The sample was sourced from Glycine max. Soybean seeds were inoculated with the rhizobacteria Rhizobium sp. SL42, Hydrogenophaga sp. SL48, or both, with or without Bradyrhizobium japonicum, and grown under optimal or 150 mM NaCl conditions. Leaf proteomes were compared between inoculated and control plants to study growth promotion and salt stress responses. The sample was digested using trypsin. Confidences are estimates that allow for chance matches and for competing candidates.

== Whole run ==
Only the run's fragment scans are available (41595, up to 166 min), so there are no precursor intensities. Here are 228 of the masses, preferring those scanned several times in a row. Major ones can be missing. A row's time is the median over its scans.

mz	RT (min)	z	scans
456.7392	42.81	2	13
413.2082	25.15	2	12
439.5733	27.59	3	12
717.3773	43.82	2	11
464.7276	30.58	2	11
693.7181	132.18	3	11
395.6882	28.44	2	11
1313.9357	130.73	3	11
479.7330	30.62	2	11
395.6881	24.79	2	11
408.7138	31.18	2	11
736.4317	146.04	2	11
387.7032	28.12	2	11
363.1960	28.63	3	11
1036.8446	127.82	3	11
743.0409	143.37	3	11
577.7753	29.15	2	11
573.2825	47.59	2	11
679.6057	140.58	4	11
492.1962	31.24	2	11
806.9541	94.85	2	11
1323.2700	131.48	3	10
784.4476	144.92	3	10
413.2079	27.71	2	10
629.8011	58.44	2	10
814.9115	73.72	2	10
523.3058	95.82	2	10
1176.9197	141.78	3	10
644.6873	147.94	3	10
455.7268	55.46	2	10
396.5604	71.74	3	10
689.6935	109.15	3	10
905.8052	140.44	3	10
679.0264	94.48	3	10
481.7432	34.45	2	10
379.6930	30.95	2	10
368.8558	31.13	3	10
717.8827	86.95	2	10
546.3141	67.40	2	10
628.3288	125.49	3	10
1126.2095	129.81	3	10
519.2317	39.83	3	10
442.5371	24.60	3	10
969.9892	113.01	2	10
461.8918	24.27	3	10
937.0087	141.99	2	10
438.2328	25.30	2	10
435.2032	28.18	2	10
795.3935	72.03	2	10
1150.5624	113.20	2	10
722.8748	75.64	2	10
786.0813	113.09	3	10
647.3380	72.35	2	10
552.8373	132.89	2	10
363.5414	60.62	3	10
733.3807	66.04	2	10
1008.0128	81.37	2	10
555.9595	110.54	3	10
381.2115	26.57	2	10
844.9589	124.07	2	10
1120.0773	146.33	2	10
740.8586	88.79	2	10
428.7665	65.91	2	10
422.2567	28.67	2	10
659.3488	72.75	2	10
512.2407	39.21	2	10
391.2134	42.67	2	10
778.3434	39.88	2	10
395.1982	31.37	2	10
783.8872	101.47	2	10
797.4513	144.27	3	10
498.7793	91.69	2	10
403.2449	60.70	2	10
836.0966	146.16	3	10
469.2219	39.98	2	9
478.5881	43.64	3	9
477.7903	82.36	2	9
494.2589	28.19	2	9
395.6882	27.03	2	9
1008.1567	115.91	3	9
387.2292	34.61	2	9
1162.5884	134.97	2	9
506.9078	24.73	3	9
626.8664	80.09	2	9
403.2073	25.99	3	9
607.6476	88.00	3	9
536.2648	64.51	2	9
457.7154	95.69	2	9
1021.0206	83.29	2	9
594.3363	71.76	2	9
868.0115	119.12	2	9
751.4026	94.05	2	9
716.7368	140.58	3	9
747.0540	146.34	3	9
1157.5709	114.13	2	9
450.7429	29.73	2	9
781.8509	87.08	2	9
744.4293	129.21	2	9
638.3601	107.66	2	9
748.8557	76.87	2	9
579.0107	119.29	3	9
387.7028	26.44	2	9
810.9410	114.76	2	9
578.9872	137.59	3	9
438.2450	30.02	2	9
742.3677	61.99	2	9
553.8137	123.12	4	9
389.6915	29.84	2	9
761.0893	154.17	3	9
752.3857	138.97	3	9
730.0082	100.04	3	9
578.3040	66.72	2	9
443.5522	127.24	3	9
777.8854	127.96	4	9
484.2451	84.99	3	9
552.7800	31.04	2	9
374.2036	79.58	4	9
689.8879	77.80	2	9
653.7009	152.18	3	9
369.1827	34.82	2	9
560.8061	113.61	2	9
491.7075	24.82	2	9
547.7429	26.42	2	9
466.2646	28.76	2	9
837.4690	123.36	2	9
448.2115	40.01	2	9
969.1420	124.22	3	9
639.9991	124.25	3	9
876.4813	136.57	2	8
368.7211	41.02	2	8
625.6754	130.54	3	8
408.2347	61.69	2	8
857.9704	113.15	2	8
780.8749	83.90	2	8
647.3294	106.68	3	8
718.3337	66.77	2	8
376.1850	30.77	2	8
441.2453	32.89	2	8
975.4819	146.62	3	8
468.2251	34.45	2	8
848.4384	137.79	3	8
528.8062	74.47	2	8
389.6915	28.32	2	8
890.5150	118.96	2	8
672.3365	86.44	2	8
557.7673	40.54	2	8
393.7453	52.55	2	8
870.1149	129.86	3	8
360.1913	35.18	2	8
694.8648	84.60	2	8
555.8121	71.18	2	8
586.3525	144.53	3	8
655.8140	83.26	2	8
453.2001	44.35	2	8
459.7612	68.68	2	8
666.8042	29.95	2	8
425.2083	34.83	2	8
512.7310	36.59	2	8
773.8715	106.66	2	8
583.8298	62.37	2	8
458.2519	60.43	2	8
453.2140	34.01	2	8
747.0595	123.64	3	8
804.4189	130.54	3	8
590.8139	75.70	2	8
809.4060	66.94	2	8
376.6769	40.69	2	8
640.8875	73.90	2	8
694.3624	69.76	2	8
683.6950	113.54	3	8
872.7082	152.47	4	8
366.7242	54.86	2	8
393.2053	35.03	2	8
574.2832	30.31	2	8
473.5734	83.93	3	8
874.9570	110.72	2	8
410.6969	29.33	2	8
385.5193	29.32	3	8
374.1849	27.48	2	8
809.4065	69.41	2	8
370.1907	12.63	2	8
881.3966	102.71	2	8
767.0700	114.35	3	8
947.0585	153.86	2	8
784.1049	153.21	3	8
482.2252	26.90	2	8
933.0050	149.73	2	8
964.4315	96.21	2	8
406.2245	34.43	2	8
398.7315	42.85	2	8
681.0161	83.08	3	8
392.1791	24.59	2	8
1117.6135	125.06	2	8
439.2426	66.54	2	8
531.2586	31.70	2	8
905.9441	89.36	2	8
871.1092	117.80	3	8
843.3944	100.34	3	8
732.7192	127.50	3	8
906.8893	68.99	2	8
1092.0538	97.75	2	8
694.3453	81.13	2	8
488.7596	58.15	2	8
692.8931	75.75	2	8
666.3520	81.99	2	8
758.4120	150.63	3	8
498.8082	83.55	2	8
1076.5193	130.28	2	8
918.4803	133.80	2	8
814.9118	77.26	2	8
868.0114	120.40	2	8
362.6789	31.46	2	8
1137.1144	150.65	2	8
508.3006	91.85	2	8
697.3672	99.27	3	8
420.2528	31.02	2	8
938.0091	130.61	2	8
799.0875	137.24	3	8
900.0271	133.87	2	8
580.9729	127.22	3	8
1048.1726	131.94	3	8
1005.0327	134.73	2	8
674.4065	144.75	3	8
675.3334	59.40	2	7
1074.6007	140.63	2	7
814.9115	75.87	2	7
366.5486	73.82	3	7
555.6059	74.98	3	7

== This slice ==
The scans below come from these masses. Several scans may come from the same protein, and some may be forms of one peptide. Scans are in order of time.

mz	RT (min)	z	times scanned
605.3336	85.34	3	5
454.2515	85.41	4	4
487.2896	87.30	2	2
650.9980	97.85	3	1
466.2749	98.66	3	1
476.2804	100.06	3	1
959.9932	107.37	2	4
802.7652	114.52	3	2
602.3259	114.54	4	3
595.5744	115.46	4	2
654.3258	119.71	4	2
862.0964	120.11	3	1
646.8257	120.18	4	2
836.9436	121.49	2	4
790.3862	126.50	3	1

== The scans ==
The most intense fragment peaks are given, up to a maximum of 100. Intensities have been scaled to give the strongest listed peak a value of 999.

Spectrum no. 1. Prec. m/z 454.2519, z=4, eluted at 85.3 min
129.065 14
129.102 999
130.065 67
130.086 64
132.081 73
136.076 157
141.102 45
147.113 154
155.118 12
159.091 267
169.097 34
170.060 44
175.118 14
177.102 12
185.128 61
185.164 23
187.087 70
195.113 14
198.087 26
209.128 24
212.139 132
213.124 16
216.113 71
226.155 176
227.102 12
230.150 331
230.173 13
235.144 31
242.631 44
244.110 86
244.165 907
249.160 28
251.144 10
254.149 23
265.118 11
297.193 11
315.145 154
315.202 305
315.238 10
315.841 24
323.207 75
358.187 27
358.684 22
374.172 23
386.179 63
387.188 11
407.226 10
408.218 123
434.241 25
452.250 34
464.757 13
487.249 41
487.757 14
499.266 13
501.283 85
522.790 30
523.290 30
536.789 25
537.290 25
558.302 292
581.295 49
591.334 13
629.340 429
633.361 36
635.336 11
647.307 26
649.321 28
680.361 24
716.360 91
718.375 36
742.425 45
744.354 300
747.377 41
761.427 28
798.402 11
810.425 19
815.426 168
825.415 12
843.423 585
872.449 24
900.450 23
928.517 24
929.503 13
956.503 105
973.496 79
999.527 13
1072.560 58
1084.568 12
Best match: TKPPKEEYVIAGWAPK
Conf.: very strong
Source protein: DHAR class glutathione S-transferase (DHAR4, I1NJ59)
Matched peaks: y1 147.113; y2 244.165; y3 315.202; y4 501.283; y4^2+ 251.144; y5 558.302; y6 629.340; y7 742.425; b2 230.150; b7 810.425; b8 973.496; b8^2+ 487.249; b9 1072.560; b9^2+ 536.789; y1-H2O 129.102; y1-NH3 130.086; y2-H2O 226.155; y3-H2O 297.193; y4-NH3^2+ 242.631; b2-H2O 212.139; b2-NH3 213.124; b4-NH3 407.226; internal AG 129.065; internal AP-CO 141.102; internal AP 169.097; internal IA 185.128; internal PP 195.113; internal AGW 315.145; internal KPP 323.207; internal AGWA 386.179; internal KEE 387.188; internal PPKE 452.250; internal PPKEE 581.295; internal PKEEY 647.307; internal PPKEEY 744.354; imm(Y) 136.076; imm(W) 159.091; b9^2+ 13C 537.290

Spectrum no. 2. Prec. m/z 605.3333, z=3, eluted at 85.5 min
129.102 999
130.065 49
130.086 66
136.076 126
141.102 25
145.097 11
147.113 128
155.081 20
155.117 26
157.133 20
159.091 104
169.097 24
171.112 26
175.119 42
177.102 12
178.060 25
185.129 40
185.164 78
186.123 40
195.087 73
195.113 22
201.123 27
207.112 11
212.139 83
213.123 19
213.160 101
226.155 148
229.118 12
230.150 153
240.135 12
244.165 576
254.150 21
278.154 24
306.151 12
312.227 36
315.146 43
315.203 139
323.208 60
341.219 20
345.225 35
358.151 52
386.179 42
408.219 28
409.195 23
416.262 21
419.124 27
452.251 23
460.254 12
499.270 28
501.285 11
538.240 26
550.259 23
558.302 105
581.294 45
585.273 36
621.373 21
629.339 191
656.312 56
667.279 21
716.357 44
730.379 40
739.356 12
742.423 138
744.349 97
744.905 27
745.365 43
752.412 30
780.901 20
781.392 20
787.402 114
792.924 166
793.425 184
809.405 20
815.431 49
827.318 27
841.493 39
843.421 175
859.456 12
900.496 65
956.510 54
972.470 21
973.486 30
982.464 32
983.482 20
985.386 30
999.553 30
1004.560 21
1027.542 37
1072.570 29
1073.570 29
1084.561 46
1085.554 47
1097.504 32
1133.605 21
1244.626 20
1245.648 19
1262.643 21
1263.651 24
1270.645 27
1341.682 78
Same neutral mass as scan 1, at another charge and at about the same time. Shared peaks include that scan's b9, y1, y2, y3, y4, y5, y6 and y7.
Best match: TKPPKEEYVIAGWAPK
Conf.: very strong
Source protein: DHAR class glutathione S-transferase (DHAR4, I1NJ59)
Matched peaks: y1 147.113; y2 244.165; y3 315.203; y4 501.285; y5 558.302; y6 629.339; y7 742.423; y8 841.493; y9 1004.560; y10 1133.605; y11 1262.643; y14^2+ 792.924; b2 230.150; b9 1072.570; y1-H2O 129.102; y1-NH3 130.086; y2-H2O 226.155; y11-H2O 1244.626; b2-H2O 212.139; b2-NH3 213.123; internal AGW 315.146; internal KPP 323.208; internal VIAG 341.219; internal PPKE 452.251; internal PPKEE 581.294; imm(Y) 136.076; imm(W) 159.091; y14^2+ 13C 793.425; b9 13C 1073.570; y11 13C 1263.651
Likely interfering peptide: GHYLNATAGTC[Carbamidomethyl]EEMMK, charge 3, m/z 604.93; its peaks: b2 195.087; y2 278.154; b3 358.151; y3 409.195; y4 538.240; b6 656.312; y5 667.279

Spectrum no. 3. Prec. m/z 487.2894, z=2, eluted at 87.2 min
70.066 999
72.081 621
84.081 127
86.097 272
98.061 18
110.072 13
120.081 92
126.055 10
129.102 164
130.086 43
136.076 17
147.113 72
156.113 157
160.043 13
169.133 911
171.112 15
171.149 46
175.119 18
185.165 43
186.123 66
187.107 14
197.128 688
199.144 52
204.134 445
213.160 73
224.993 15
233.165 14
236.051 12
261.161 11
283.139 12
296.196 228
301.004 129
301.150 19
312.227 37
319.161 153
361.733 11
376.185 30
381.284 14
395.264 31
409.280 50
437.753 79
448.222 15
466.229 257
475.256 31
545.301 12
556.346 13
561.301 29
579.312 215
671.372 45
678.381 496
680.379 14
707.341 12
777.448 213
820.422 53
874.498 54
Best match: VPVVLFDGK
Conf.: very strong
Source protein: DHAR class glutathione S-transferase (DHAR4, I1NJ59)
Matched peaks: y1 147.113; y2 204.134; y3 319.161; y4 466.229; y5 579.312; y6 678.381; y7 777.448; y8 874.498; y8^2+ 437.753; b2 197.128; b3 296.196; b4 395.264; y1-H2O 129.102; y1-NH3 130.086; y2-H2O 186.123; y2-NH3 187.107; y3-H2O 301.150; y4-H2O 448.222; y5-H2O 561.301; a2 169.133; internal VV-CO 171.149; internal VL-CO 185.165; internal VV 199.144; internal VL 213.160; internal LF-CO 233.165; internal LF 261.161; internal VVL 312.227; internal LFD 376.185; internal PVVL 409.280; internal VLFD 475.256; internal PVVLF 556.346; internal PVVLFD 671.372; imm(P) 70.066; imm(V) 72.081; imm(K-NH3) 84.081; imm(L/I) 86.097; imm(F) 120.081

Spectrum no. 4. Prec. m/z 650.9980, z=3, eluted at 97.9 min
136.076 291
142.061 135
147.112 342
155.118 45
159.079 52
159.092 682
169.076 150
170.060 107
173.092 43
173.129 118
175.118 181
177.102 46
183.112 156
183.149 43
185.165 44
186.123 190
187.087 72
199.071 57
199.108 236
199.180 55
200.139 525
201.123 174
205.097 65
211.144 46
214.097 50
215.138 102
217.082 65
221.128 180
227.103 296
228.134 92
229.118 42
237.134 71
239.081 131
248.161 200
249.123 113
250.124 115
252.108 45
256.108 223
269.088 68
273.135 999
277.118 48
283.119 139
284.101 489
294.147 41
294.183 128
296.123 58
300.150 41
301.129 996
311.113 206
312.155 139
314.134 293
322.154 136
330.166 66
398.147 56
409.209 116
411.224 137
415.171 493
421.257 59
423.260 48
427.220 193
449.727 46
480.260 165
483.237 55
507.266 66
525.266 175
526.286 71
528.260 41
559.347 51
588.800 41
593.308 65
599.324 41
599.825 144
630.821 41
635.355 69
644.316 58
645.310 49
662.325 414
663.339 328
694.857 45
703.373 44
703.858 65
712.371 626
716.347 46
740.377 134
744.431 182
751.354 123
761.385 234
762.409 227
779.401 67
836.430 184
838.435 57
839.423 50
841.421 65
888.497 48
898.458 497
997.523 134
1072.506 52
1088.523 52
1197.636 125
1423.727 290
Best match: NWNIPESLVHVHNYTK
Conf.: very strong
Source protein: DHAR class glutathione S-transferase (DHAR4, I1NJ59)
Matched peaks: y1 147.112; y2 248.161; y3 411.224; y4 525.266; y5 662.325; y6 761.385; y7 898.458; y7^2+ 449.727; y8 997.523; y10 1197.636; y10^2+ 599.324; y12 1423.727; y12^2+ 712.371; b2 301.129; b3 415.171; b4 528.260; y5-H2O 644.316; y12-H2O^2+ 703.373; y12-NH3^2+ 703.858; b2-H2O 283.119; b2-NH3 284.101; b3-NH3 398.147; a2 273.135; internal SL-CO 173.129; internal SL-H2O 183.112; internal IP-CO 183.149; internal ES-H2O 199.071; internal PE-CO 199.108; internal NI-CO 200.139; internal SL 201.123; internal IP 211.144; internal ES 217.082; internal PE 227.103; internal NI 228.134; internal VH 237.134; internal HN 252.108; internal PES-H2O 296.123; internal ESL-H2O 312.155; internal PES 314.134; internal ESL 330.166; internal IPES 427.220; internal PESLV 526.286; imm(Y) 136.076; imm(W) 159.092

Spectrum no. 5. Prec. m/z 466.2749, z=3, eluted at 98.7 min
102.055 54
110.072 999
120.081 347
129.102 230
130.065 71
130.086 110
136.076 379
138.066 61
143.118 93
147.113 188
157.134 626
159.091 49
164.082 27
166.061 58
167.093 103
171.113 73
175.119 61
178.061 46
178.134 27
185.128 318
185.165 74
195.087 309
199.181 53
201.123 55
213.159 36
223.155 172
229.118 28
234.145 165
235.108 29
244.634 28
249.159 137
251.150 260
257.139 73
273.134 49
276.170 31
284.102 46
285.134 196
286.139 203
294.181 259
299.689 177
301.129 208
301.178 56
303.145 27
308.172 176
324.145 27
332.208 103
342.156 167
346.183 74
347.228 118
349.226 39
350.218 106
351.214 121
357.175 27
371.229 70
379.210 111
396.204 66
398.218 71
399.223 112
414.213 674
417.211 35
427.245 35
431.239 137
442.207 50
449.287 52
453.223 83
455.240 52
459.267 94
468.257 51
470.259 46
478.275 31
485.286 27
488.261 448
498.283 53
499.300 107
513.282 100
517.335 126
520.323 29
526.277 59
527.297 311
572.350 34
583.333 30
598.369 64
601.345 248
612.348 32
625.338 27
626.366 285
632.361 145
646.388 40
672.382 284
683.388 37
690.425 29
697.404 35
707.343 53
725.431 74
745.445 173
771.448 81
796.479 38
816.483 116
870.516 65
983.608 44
Best match: LYHLVVALGHFK
Conf.: very strong
Source protein: DHAR class glutathione S-transferase (DHAR4, I1NJ59)
Matched peaks: y1 147.113; y2 294.181; y3 431.239; y4 488.261; y4^2+ 244.634; y5 601.345; y5^2+ 301.178; y6 672.382; y7 771.448; y8 870.516; y9 983.608; b3 414.213; b4 527.297; b5 626.366; b6 725.431; y1-H2O 129.102; y1-NH3 130.086; y2-H2O 276.170; y8-NH3^2+ 427.245; b3-H2O 396.204; a2 249.159; a4 499.300; a5 598.369; internal VA-CO 143.118; internal GH-CO 167.093; internal VA 171.113; internal LV-CO 185.165; internal GH 195.087; internal LV 213.159; internal HL-CO 223.155; internal HL 251.150; internal HF-CO 257.139; internal YH-CO 273.134; internal HF 285.134; internal YH 301.129; internal LGH 308.172; internal GHF 342.156; internal HLV 350.218; internal ALGH 379.210; internal HLVV 449.287; internal LGHF 455.240; internal YHLV 513.282; imm(H) 110.072; imm(F) 120.081; imm(Y) 136.076
Likely interfering peptide: LALDGLLSK, charge 2, m/z 465.29; its peaks: b2 185.128; y2 234.145; y3 347.228; b5 470.259; y5 517.335; y6 632.361; y7 745.445; y8 816.483

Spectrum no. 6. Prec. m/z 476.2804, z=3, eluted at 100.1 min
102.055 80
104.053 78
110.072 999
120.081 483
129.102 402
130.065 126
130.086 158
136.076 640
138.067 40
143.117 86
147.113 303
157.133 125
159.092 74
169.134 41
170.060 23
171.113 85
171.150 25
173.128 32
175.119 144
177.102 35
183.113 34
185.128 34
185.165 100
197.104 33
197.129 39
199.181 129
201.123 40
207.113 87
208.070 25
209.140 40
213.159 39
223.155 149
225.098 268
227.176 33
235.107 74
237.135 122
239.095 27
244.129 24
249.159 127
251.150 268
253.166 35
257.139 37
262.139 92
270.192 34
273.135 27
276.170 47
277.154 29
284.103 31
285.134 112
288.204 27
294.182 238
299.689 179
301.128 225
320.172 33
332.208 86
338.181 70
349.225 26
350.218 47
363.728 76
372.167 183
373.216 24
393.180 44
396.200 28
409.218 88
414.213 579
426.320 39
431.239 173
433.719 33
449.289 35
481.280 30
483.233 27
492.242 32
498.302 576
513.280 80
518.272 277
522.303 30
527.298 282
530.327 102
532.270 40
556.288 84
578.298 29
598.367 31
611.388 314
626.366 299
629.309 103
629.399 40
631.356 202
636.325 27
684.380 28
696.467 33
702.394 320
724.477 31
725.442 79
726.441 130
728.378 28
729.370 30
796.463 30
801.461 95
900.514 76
Best match: LYHLVVALSHFK
Conf.: very strong
Source protein: a variant or close relative of DHAR class glutathione S-transferase (DHAR4, I1NJ59)
Matched peaks: y1 147.113; y2 294.182; y3 431.239; y4 518.272; y5 631.356; y6 702.394; y7 801.461; b2 277.154; b3 414.213; b4 527.298; b5 626.366; b7 796.463; y1-H2O 129.102; y1-NH3 130.086; y2-H2O 276.170; y6-H2O 684.380; y9-H2O^2+ 498.302; b3-H2O 396.200; a2 249.159; a5 598.367; internal VA-CO 143.117; internal AL-CO 157.133; internal VA 171.113; internal LS-CO 173.128; internal LS-H2O 183.113; internal AL 185.128; internal LV-CO 185.165; internal SH-CO 197.104; internal LS 201.123; internal LV 213.159; internal HL-CO 223.155; internal SH 225.098; internal HL 251.150; internal HF-CO 257.139; internal YH-CO 273.135; internal HF 285.134; internal YH 301.128; internal LSH-H2O 320.172; internal LSH 338.181; internal HLV 350.218; internal SHF 372.167; internal ALSH 409.218; internal HLVV 449.289; internal YHLV 513.280; imm(H) 110.072; imm(F) 120.081; imm(Y) 136.076

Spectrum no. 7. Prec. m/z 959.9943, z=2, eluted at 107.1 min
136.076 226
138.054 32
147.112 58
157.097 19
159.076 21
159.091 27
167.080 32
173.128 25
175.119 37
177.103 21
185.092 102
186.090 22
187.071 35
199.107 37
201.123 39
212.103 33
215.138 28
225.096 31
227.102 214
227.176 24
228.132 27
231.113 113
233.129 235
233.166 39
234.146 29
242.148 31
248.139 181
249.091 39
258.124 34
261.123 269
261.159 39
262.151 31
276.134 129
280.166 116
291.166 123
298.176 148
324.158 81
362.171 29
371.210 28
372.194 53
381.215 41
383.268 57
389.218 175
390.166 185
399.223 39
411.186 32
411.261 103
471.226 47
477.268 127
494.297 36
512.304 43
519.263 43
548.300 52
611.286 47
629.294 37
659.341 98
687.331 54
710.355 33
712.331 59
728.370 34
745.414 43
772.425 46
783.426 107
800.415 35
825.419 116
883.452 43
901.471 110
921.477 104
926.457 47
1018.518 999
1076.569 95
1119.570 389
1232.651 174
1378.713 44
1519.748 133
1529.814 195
Best match: YPEPSLITPPEFASVGSK
Conf.: very strong
Source protein: DHAR class glutathione S-transferase (DHAR4, I1NJ59)
Matched peaks: y1 147.112; y2 234.146; y3 291.166; y5 477.268; y6 548.300; y9 921.477; y10 1018.518; y11 1119.570; y12 1232.651; y15 1529.814; b2 261.123; b3 390.166; b6 687.331; b7 800.415; b8 901.471; b8-H2O 883.452; a2 233.129; a3 362.171; a6 659.341; a7 772.425; internal VG 157.097; internal AS 159.076; internal PS-H2O 167.080; internal SL-CO 173.128; internal PS 185.092; internal TP 199.107; internal SL 201.123; internal IT 215.138; internal PE 227.102; internal LI 227.176; internal PSL-H2O 280.166; internal PSL 298.176; internal PEP 324.158; internal PEPS 411.186; internal PSLI 411.261; internal PPEF 471.226; internal PSLIT 512.304; internal PPEFAS 629.294; imm(Y) 136.076

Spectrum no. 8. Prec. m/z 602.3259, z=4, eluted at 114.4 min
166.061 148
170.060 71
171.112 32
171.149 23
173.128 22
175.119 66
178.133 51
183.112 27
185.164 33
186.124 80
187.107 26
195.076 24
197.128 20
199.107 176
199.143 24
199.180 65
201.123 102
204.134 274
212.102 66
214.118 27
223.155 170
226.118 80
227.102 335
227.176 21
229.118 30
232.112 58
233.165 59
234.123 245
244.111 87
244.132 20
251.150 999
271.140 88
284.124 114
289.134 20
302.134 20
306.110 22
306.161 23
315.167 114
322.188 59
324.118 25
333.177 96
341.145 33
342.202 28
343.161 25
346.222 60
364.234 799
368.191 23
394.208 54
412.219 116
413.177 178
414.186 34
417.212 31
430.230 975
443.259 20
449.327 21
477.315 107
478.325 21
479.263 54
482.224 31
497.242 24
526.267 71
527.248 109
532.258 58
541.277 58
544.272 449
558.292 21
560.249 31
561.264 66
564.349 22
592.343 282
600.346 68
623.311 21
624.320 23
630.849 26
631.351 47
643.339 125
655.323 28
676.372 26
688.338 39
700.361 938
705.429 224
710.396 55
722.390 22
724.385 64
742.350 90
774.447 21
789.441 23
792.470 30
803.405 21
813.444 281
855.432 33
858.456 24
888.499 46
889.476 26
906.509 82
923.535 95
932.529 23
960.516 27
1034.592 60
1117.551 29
Best match: LHLIDLSNKPEWFLGVNPEGK
Conf.: very strong
Source protein: DHAR class glutathione S-transferase (DHAR4, I1NJ59)
Matched peaks: y2 204.134; y3 333.177; y4 430.230; y5 544.272; y6 643.339; y7 700.361; y8 813.444; y9 960.516; b2 251.150; b3 364.234; b4 477.315; b5 592.343; b6 705.429; b8 906.509; b9 1034.592; b11^2+ 630.849; y2-H2O 186.124; y2-NH3 187.107; y3-H2O 315.167; y4-H2O 412.219; y5-H2O 526.267; y5-NH3 527.248; b3-H2O 346.222; b7-H2O 774.447; b8-H2O 888.499; b8-NH3 889.476; a2 223.155; a5 564.349; internal LG 171.112; internal LS-CO 173.128; internal LS-H2O 183.112; internal PE-CO 199.107; internal LI-CO 199.180; internal LS 201.123; internal NP 212.102; internal VN 214.118; internal PE 227.102; internal LI 227.176; internal ID 229.118; internal GVN 271.140; internal PEG 284.124; internal NPE 341.145; internal LID 342.202; internal GVNP 368.191; internal LSNK 443.259; internal HLID 479.263; internal KPEW 541.277; internal PEWF 560.249

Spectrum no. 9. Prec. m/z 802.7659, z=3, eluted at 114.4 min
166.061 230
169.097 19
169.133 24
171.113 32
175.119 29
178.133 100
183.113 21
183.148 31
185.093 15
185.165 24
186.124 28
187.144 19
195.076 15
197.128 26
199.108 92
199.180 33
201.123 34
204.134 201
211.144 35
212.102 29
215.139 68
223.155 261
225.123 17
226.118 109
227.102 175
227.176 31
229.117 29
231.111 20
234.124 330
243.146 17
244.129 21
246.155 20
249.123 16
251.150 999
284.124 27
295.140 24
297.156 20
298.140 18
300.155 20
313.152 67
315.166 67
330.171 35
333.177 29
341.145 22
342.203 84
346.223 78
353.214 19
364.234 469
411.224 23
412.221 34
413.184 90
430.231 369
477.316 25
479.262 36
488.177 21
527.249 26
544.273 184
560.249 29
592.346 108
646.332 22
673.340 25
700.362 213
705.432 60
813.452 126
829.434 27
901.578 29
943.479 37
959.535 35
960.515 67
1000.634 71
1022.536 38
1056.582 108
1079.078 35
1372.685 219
Same neutral mass as scan 8, in a different charge state and at about the same time. Shared peaks include scan 8's b6, y2, y3, y4, y5, y7, y8 and y9.
Best match: LHLIDLSNKPEWFLGVNPEGK
Conf.: very strong
Source protein: DHAR class glutathione S-transferase (DHAR4, I1NJ59)
Matched peaks: y2 204.134; y3 333.177; y4 430.231; y5 544.273; y7 700.362; y8 813.452; y9 960.515; y12 1372.685; b2 251.150; b3 364.234; b4 477.316; b5 592.346; b6 705.432; b6^2+ 353.214; y2-H2O 186.124; y3-H2O 315.166; y4-H2O 412.221; y5-NH3 527.249; y9-NH3 943.479; b3-H2O 346.223; a2 223.155; internal LG 171.113; internal LS-H2O 183.113; internal PE-CO 199.108; internal LI-CO 199.180; internal LS 201.123; internal NP 212.102; internal PE 227.102; internal LI 227.176; internal ID 229.117; internal NK 243.146; internal PEG 284.124; internal NPE 341.145; internal LID 342.203; internal PEW 413.184; internal HLID 479.262; internal PEWF 560.249

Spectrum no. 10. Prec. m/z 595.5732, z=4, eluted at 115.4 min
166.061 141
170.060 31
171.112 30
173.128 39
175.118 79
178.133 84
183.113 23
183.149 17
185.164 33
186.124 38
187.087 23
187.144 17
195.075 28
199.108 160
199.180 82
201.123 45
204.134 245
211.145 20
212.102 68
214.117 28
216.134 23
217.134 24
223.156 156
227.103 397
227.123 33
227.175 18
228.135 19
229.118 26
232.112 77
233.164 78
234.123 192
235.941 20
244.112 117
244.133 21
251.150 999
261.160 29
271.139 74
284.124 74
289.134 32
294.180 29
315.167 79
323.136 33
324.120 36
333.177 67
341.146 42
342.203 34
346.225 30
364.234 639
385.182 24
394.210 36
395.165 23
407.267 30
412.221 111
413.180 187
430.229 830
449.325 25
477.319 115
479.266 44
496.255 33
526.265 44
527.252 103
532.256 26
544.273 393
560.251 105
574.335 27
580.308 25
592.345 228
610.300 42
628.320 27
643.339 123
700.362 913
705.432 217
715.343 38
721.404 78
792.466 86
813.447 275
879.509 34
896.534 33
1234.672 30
Best match: LHLIDLSSKPEWFLGVNPEGK
Conf.: very strong
Source protein: a variant or close relative of DHAR class glutathione S-transferase (DHAR4, I1NJ59)
Matched peaks: y2 204.134; y3 333.177; y4 430.229; y5 544.273; y6 643.339; y7 700.362; y8 813.447; b2 251.150; b3 364.234; b4 477.319; b5 592.345; b6 705.432; b7 792.466; y2-H2O 186.124; y3-H2O 315.167; y4-H2O 412.221; y5-H2O 526.265; y5-NH3 527.252; b3-H2O 346.225; b5-H2O 574.335; a2 223.156; a4 449.325; internal LG 171.112; internal LS-CO 173.128; internal LS-H2O 183.113; internal PE-CO 199.108; internal LI-CO 199.180; internal LS 201.123; internal NP 212.102; internal VN 214.117; internal SK 216.134; internal PE 227.103; internal LI 227.175; internal ID 229.118; internal FL-CO 233.164; internal FL 261.160; internal GVN 271.139; internal PEG 284.124; internal NPE-H2O 323.136; internal NPE 341.146; internal LID 342.203; internal PEW 413.180; internal PEWF 560.251

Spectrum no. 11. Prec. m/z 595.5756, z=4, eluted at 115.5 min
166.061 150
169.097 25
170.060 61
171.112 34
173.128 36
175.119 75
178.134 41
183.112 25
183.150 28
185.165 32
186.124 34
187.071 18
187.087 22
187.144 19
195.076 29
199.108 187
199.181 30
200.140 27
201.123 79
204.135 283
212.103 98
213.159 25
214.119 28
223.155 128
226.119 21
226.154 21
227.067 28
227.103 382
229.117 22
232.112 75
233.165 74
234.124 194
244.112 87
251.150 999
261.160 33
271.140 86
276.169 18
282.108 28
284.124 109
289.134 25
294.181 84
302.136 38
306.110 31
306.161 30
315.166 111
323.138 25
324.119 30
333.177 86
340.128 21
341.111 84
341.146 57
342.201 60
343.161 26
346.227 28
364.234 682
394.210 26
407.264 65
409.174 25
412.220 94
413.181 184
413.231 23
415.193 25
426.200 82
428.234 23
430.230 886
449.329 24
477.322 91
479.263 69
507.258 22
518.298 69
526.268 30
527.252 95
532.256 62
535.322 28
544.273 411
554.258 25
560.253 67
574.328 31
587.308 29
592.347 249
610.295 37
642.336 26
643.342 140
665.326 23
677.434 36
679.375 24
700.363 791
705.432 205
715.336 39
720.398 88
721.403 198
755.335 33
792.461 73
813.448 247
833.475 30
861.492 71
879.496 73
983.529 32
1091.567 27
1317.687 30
The same precursor as scan 10 and at about the same time. Shared peaks include that scan's b7, y2, y3, y4, y5, y6, y7 and y8.
Best match: LHLIDLSSKPEWFLGVNPEGK
Conf.: very strong
Source protein: a variant or close relative of DHAR class glutathione S-transferase (DHAR4, I1NJ59)
Matched peaks: y2 204.135; y3 333.177; y4 430.230; y5 544.273; y6 643.342; y7 700.363; y8 813.448; b2 251.150; b3 364.234; b4 477.322; b5 592.347; b6 705.432; b7 792.461; b8 879.496; y2-H2O 186.124; y3-H2O 315.166; y4-H2O 412.220; y5-H2O 526.268; y5-NH3 527.252; b3-H2O 346.227; b8-H2O 861.492; a2 223.155; a6 677.434; internal LG 171.112; internal LS-CO 173.128; internal LS-H2O 183.112; internal EG 187.071; internal PE-CO 199.108; internal LS 201.123; internal NP 212.103; internal VN 214.119; internal KP 226.154; internal PE 227.103; internal ID 229.117; internal FL-CO 233.165; internal FL 261.160; internal GVN 271.140; internal PEG 284.124; internal NPE 341.146; internal LID 342.201; internal PEW 413.181; internal HLID 479.263; internal PEWF 560.253

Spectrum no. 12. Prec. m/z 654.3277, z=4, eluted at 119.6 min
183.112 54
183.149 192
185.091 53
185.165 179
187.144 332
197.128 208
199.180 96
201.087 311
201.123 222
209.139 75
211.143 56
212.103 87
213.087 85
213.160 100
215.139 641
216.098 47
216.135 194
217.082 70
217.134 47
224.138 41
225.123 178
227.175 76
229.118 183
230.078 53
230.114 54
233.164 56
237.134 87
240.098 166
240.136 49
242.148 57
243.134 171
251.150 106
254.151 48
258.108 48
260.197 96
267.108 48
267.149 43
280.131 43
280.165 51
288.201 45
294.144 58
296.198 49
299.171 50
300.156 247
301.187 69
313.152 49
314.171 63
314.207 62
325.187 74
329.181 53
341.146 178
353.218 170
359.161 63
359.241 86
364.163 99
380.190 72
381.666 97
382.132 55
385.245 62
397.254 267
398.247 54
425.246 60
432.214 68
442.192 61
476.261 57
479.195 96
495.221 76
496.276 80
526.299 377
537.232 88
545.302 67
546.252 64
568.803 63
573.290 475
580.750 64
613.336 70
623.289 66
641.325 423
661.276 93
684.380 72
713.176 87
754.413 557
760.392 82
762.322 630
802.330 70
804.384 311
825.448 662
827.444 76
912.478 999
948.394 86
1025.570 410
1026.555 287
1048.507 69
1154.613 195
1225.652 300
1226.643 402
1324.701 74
Best match: SKDTNDGTEQTLVAELSALDEHLK
Conf.: very strong
Source protein: a variant or close relative of DHAR class glutathione S-transferase (DHAR4, I1NJ59)
Matched peaks: y2 260.197; y3 397.254; y4 526.299; y5 641.325; y6 754.413; y7 825.448; y8 912.478; y9 1025.570; y10 1154.613; y11 1225.652; y11^2+ 613.336; y12 1324.701; b2 216.135; b4 432.214; b5 546.252; b6 661.276; b9 948.394; y10-H2O^2+ 568.803; b3-H2O 313.152; b8-NH3 802.330; internal TLV-H2O 296.198; internal VAE 300.156; internal AEL 314.171; internal TLV 314.207; internal TLVA 385.245; internal LDEH 495.221

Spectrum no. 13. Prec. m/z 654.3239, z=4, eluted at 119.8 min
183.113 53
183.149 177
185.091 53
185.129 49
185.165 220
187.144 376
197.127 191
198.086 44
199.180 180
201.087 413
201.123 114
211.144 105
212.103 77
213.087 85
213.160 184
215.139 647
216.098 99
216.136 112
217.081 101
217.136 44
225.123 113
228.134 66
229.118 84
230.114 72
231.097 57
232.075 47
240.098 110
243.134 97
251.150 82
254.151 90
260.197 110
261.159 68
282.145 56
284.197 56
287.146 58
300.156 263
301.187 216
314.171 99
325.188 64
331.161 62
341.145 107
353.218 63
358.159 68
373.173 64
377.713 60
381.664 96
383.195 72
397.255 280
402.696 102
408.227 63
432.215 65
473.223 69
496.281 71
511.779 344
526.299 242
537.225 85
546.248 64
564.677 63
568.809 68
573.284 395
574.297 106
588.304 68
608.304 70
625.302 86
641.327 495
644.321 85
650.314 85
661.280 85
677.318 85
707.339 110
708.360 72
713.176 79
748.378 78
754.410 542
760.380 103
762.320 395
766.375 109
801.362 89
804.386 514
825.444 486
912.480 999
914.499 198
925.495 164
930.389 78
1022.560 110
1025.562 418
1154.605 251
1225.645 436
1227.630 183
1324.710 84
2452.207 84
The same precursor as scan 12 and at about the same time. Recurring here: scan 12's y5, y6, y7, y8, y9, y10, y11 and y12.
Best match: SKDTNDGTEQTLVAELSALDEHLK
Conf.: very strong
Source protein: a variant or close relative of DHAR class glutathione S-transferase (DHAR4, I1NJ59)
Matched peaks: y2 260.197; y3 397.255; y4 526.299; y5 641.327; y6 754.410; y6^2+ 377.713; y7 825.444; y8 912.480; y9 1025.562; y10 1154.605; y11 1225.645; y12 1324.710; b2 216.136; b3 331.161; b5 546.248; b6 661.280; b9-H2O 930.389; internal VAE-H2O 282.145; internal LVA 284.197; internal VAE 300.156; internal AEL 314.171; internal LDE 358.159

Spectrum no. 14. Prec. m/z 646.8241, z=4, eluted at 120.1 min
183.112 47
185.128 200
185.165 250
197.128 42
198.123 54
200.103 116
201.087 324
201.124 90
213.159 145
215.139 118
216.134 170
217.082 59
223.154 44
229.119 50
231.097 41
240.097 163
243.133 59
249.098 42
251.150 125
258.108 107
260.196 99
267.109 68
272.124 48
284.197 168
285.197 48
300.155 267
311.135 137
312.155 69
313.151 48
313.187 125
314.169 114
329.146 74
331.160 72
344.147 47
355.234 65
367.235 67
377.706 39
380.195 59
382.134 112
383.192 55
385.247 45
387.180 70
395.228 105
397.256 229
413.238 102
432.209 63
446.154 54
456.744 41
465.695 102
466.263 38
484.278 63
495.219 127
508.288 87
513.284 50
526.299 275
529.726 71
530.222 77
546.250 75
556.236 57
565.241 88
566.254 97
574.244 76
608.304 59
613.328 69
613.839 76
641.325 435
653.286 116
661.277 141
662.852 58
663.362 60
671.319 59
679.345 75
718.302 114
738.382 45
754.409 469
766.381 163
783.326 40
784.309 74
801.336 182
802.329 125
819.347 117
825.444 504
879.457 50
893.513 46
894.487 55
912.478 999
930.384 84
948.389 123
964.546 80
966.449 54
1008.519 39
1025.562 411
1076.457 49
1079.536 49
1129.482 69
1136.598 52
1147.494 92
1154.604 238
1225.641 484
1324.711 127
Best match: SKDTNDGTEQALVAELSALDEHLK
Conf.: very strong
Source protein: DHAR class glutathione S-transferase (DHAR4, I1NJ59)
Matched peaks: y2 260.196; y3 397.256; y4 526.299; y5 641.325; y6 754.409; y6^2+ 377.706; y7 825.444; y8 912.478; y8^2+ 456.744; y9 1025.562; y9^2+ 513.284; y10 1154.604; y11 1225.641; y11^2+ 613.328; y12 1324.711; y12^2+ 662.852; b2 216.134; b3 331.160; b4 432.209; b5 546.250; b6 661.277; b7 718.302; b8 819.347; b9 948.389; b10 1076.457; b11 1147.494; b11^2+ 574.244; y4-H2O 508.288; y10-H2O 1136.598; b2-H2O 198.123; b3-H2O 313.151; b8-H2O 801.336; b8-NH3 802.329; b9-H2O 930.384; b9-H2O^2+ 465.695; b10-H2O^2+ 529.726; b11-H2O 1129.482; b11-H2O^2+ 565.241; b13-H2O^2+ 671.319; internal LS-H2O 183.112; internal AL 185.128; internal LV-CO 185.165; internal QA 200.103; internal AE 201.087; internal LS 201.124; internal LV 213.159; internal EL-CO 215.139; internal DT 217.082; internal HL-CO 223.154; internal LD 229.119; internal TE 231.097; internal EQ-H2O 240.097; internal EL 243.133; internal EH-H2O 249.098; internal HL 251.150; internal EQ 258.108; internal EH 267.109; internal ALV 284.197; internal VAE 300.155; internal EQA-H2O 311.135; internal QAL 313.187; internal AEL 314.169; internal EQA 329.146; internal ALVA 355.234; internal EHL 380.195; internal DEH 382.134; internal LSAL 385.247; internal LVAE 413.238; internal DTND 446.154; internal LDEH 495.219

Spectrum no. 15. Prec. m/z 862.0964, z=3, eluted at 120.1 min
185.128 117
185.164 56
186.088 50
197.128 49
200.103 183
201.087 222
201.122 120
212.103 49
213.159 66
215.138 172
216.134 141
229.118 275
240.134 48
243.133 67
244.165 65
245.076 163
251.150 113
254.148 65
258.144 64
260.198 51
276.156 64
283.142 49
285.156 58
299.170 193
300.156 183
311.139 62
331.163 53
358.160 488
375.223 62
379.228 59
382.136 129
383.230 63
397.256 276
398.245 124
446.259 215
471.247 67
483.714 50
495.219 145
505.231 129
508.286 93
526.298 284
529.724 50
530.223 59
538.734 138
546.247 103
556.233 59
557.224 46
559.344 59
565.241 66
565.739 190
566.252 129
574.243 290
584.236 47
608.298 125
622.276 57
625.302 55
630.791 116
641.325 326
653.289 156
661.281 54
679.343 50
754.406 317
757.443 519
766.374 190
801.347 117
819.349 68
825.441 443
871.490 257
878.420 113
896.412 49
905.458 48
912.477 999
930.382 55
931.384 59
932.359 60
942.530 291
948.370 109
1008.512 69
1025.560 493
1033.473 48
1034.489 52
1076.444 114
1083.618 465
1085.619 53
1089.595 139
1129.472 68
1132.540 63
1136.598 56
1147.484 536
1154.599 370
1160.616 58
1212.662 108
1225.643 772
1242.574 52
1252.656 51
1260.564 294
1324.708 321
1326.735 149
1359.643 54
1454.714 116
The same neutral mass as scan 14, at another charge and at about the same time. The peaks in common include that scan's y5, y6, y7, y8, y9, y10, y11 and y12.
Best match: SKDTNDGTEQALVAELSALDEHLK
Conf.: very strong
Source protein: DHAR class glutathione S-transferase (DHAR4, I1NJ59)
Matched peaks: y2 260.198; y3 397.256; y4 526.298; y5 641.325; y6 754.406; y7 825.441; y8 912.477; y9 1025.560; y10 1154.599; y11 1225.643; y12 1324.708; b2 216.134; b3 331.163; b5 546.247; b6 661.281; b8 819.349; b10 1076.444; b10^2+ 538.734; b11 1147.484; b11^2+ 574.243; b12 1260.564; b12^2+ 630.791; b13 1359.643; y4-H2O 508.286; y10-H2O 1136.598; b8-H2O 801.347; b9-H2O 930.382; b10-H2O^2+ 529.724; b10-NH3^2+ 530.223; b11-H2O 1129.472; b11-H2O^2+ 565.241; b11-NH3^2+ 565.739; b12-H2O 1242.574; b12-NH3^2+ 622.276; internal AL 185.128; internal LV-CO 185.164; internal QA 200.103; internal AE 201.087; internal LS 201.122; internal LV 213.159; internal EL-CO 215.138; internal EL 243.133; internal DE 245.076; internal HL 251.150; internal VAE 300.156; internal DEH 382.136; internal LDEH 495.219; b9-H2O 13C 931.384
Likely interfering peptide: IDEIFSEAQVSDYFANPTLAVEK, charge 3, m/z 862.76; its peaks: b2 229.118; y2 276.156; b3 358.160; y3 375.223; y4 446.259; b4 471.247; y5 559.344; y7 757.443; y8 871.490; y9 942.530; y10 1089.595; y11 1252.656; y13 1454.714

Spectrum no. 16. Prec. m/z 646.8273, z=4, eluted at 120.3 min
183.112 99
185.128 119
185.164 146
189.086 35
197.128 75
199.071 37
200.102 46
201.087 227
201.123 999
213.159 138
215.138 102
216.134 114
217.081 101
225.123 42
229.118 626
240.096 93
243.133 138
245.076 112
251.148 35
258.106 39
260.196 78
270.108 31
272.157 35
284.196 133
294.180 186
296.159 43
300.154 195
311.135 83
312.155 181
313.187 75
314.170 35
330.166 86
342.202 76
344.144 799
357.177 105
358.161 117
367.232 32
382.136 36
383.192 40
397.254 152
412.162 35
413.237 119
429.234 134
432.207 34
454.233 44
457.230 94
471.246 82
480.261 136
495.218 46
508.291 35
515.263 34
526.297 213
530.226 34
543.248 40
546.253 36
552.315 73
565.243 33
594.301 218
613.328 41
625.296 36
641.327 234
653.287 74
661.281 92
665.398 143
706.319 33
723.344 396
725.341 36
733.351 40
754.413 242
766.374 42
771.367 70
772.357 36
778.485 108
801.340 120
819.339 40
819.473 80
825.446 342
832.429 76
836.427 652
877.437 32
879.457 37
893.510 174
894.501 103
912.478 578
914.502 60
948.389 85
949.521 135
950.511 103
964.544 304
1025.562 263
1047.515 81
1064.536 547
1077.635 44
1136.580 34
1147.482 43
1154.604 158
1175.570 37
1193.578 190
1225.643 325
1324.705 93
Same neutral mass as scan 15, at another charge and at about the same time. The peaks in common include scan 15's y5, y6, y7, y8, y9, y10, y11 and y12.
Best match: SKDTNDGTEQALVAELSALDEHLK
Conf.: strong
Source protein: DHAR class glutathione S-transferase (DHAR4, I1NJ59)
Matched peaks: y2 260.196; y3 397.254; y4 526.297; y5 641.327; y6 754.413; y7 825.446; y8 912.478; y9 1025.562; y10 1154.604; y11 1225.643; y11^2+ 613.328; y12 1324.705; b2 216.134; b4 432.207; b5 546.253; b6 661.281; b8 819.339; b9 948.389; b11 1147.482; y4-H2O 508.291; y5-H2O^2+ 312.155; y10-H2O 1136.580; b8-H2O 801.340; b11-H2O^2+ 565.243; b15-H2O^2+ 771.367; internal LSA 272.157; internal ALV 284.196; internal AEL-H2O 296.159; internal VAE 300.154; internal QAL 313.187; internal AEL 314.170; internal ELS 330.166; internal LDE 358.161; internal DEH 382.136; internal LVAE 413.237; internal LDEH 495.218
Likely interfering peptide: VEDILENWFK, charge 2, m/z 646.83; its peaks: b2 229.118; y2 294.180; b3 344.144; b4 457.230; y3 480.261; y4 594.301; y5 723.344; y6 836.427; y8 1064.536; y9 1193.578

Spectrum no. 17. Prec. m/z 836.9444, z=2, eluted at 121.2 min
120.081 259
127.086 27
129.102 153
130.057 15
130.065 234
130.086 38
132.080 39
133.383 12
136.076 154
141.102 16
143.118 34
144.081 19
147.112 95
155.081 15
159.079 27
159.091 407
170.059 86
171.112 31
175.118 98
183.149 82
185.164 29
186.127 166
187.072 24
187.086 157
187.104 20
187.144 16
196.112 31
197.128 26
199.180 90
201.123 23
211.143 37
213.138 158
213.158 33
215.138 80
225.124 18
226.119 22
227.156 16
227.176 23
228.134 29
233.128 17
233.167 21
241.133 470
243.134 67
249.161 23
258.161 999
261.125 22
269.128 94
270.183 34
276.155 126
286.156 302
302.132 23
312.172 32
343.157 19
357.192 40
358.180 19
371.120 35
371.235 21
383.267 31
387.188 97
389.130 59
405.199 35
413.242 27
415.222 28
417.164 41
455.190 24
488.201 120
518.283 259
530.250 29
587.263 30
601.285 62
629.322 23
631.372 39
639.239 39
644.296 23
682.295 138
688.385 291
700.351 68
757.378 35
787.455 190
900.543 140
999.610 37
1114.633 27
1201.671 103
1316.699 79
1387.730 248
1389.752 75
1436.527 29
Best match: WVADSDVIVGILEEK
Conf.: very strong
Source protein: DHAR class glutathione S-transferase (DHAR4, I1NJ59)
Matched peaks: y1 147.112; y2 276.155; y3 405.199; y4 518.283; y5 631.372; y6 688.385; y7 787.455; y8 900.543; y9 999.610; y10 1114.633; y11 1201.671; y12 1316.699; y13 1387.730; b2 286.156; b3 357.192; y1-H2O 129.102; y1-NH3 130.086; y3-H2O 387.188; a2 258.161; internal VA-CO 143.118; internal AD-CO 159.079; internal VA 171.112; internal VI-CO 185.164; internal AD 187.072; internal IL-CO 199.180; internal VI 213.158; internal LE-CO 215.138; internal LE-H2O 225.124; internal IL 227.176; internal LE 243.134; internal IVG 270.183; internal IVGI 383.267; internal ADSD 389.130; internal GILE 413.242; internal SDVI 415.222; internal DSDV 417.164; imm(W) 159.091

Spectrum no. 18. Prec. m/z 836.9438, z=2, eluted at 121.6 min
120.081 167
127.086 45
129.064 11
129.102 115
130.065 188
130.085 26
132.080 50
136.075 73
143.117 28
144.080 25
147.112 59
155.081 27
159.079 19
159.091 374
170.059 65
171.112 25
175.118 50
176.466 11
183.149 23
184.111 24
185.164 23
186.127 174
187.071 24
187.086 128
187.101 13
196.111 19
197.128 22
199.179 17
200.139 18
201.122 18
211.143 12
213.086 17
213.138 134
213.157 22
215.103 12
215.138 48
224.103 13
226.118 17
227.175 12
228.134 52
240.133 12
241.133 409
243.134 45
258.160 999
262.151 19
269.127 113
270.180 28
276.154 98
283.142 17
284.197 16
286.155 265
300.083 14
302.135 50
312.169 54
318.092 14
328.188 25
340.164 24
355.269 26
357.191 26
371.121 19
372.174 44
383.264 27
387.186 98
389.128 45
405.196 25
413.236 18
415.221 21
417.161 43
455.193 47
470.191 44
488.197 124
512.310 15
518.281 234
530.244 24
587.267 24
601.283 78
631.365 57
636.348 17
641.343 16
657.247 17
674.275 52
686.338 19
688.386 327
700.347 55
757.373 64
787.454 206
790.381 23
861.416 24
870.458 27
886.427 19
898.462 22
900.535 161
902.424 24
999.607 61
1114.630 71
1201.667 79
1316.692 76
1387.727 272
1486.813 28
The same precursor as scan 17 and at about the same time. Recurring here: that scan's y6, y7, y8, y9, y10, y11, y12 and y13.
Best match: WVADSDVIVGILEEK
Conf.: very strong
Source protein: DHAR class glutathione S-transferase (DHAR4, I1NJ59)
Matched peaks: y1 147.112; y2 276.154; y3 405.196; y4 518.281; y5 631.365; y6 688.386; y7 787.454; y8 900.535; y9 999.607; y10 1114.630; y11 1201.667; y12 1316.692; y13 1387.727; b2 286.155; b3 357.191; b6 674.275; b8 886.427; y1-H2O 129.102; y1-NH3 130.085; y3-H2O 387.186; a2 258.160; internal VA-CO 143.117; internal VA 171.112; internal VI-CO 185.164; internal AD 187.071; internal IL-CO 199.179; internal VI 213.157; internal DV 215.103; internal LE-CO 215.138; internal IL 227.175; internal LE 243.134; internal IVG 270.180; internal GIL 284.197; internal DSD-H2O 300.083; internal SDV 302.135; internal DSD 318.092; internal DVI 328.188; internal LEE 372.174; internal IVGI 383.264; internal ADSD 389.128; internal GILE 413.236; internal SDVI 415.221; internal DSDV 417.161; imm(W) 159.091

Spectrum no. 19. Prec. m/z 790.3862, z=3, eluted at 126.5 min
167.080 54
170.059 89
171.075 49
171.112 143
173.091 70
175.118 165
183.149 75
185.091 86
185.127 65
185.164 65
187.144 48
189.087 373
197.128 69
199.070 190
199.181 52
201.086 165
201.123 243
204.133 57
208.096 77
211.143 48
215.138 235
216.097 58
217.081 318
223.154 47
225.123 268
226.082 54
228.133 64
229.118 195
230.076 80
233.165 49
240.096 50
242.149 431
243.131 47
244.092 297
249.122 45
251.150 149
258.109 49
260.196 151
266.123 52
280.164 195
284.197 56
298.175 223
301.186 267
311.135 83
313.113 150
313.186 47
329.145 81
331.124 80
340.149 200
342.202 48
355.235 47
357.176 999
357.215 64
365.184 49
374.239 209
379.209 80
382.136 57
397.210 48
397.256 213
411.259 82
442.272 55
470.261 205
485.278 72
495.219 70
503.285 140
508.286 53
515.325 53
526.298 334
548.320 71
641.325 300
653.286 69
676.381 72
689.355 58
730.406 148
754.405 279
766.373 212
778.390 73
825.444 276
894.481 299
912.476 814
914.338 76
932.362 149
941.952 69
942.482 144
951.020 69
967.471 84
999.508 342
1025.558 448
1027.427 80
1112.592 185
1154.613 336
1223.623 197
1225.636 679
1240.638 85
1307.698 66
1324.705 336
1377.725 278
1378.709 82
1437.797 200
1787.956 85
Relative to scan 14, the neutral mass is about 215.13 Da lighter. The peaks in common include that scan's y5, y6, y7, y8, y9, y10, y11 and y12. Moved by the same mass: that scan's b4 to 217.081 (b2 here), b5 to 331.124 (b3 here), b11 to 932.362 (b9 here).
Best match: DTNDGTEQALVAELSALDEHLK
Conf.: very strong
Source protein: DHAR class glutathione S-transferase (DHAR4, I1NJ59)
Matched peaks: y2 260.196; y3 397.256; y4 526.298; y5 641.325; y6 754.405; y7 825.444; y8 912.476; y9 1025.558; y10 1154.613; y11 1225.636; y12 1324.705; y13 1437.797; b2 217.081; b3 331.124; b9 932.362; y4-H2O 508.286; b2-H2O 199.070; b3-H2O 313.113; b9-H2O 914.338; b10-H2O 1027.427; a2 189.087; internal ALV 284.197; internal EQA-H2O 311.135; internal QAL 313.186; internal EQA 329.145; internal ALVA 355.235; internal DEH 382.136; internal LDEH 495.219
Likely interfering peptide: LQDILPSIIHQLGPDNLENLK, charge 3, m/z 790.77; its peaks: b2 242.149; b3 357.176; y3 374.239; b4 470.261; y4 503.285; y6 730.406; y8 942.482; y9 999.508; y10 1112.592; y16 1787.956

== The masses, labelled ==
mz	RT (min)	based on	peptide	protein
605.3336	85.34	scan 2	TKPPKEEYVIAGWAPK	DHAR4
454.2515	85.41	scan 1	TKPPKEEYVIAGWAPK	DHAR4
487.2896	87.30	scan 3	VPVVLFDGK	DHAR4
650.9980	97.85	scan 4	NWNIPESLVHVHNYTK	DHAR4
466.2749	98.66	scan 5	LYHLVVALGHFK	DHAR4
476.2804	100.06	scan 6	LYHLVVALSHFK	a variant or close relative of DHAR4
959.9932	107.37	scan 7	YPEPSLITPPEFASVGSK	DHAR4
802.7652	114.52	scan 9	LHLIDLSNKPEWFLGVNPEGK	DHAR4
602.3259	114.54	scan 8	LHLIDLSNKPEWFLGVNPEGK	DHAR4
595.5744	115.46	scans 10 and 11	LHLIDLSSKPEWFLGVNPEGK	a variant or close relative of DHAR4
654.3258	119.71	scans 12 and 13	SKDTNDGTEQTLVAELSALDEHLK	a variant or close relative of DHAR4
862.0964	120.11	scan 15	SKDTNDGTEQALVAELSALDEHLK	DHAR4
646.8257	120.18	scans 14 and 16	SKDTNDGTEQALVAELSALDEHLK	DHAR4
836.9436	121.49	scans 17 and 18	WVADSDVIVGILEEK	DHAR4
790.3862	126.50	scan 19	DTNDGTEQALVAELSALDEHLK	DHAR4

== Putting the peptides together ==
- Scans 1, 2, 3, 4, 5, 6, 7, 8, 9, 10, 11, 12, 13, 14, 15, 16, 17, 18 and 19: 12 peptides of DHAR class glutathione S-transferase (DHAR4, I1NJ59) or of its close relatives.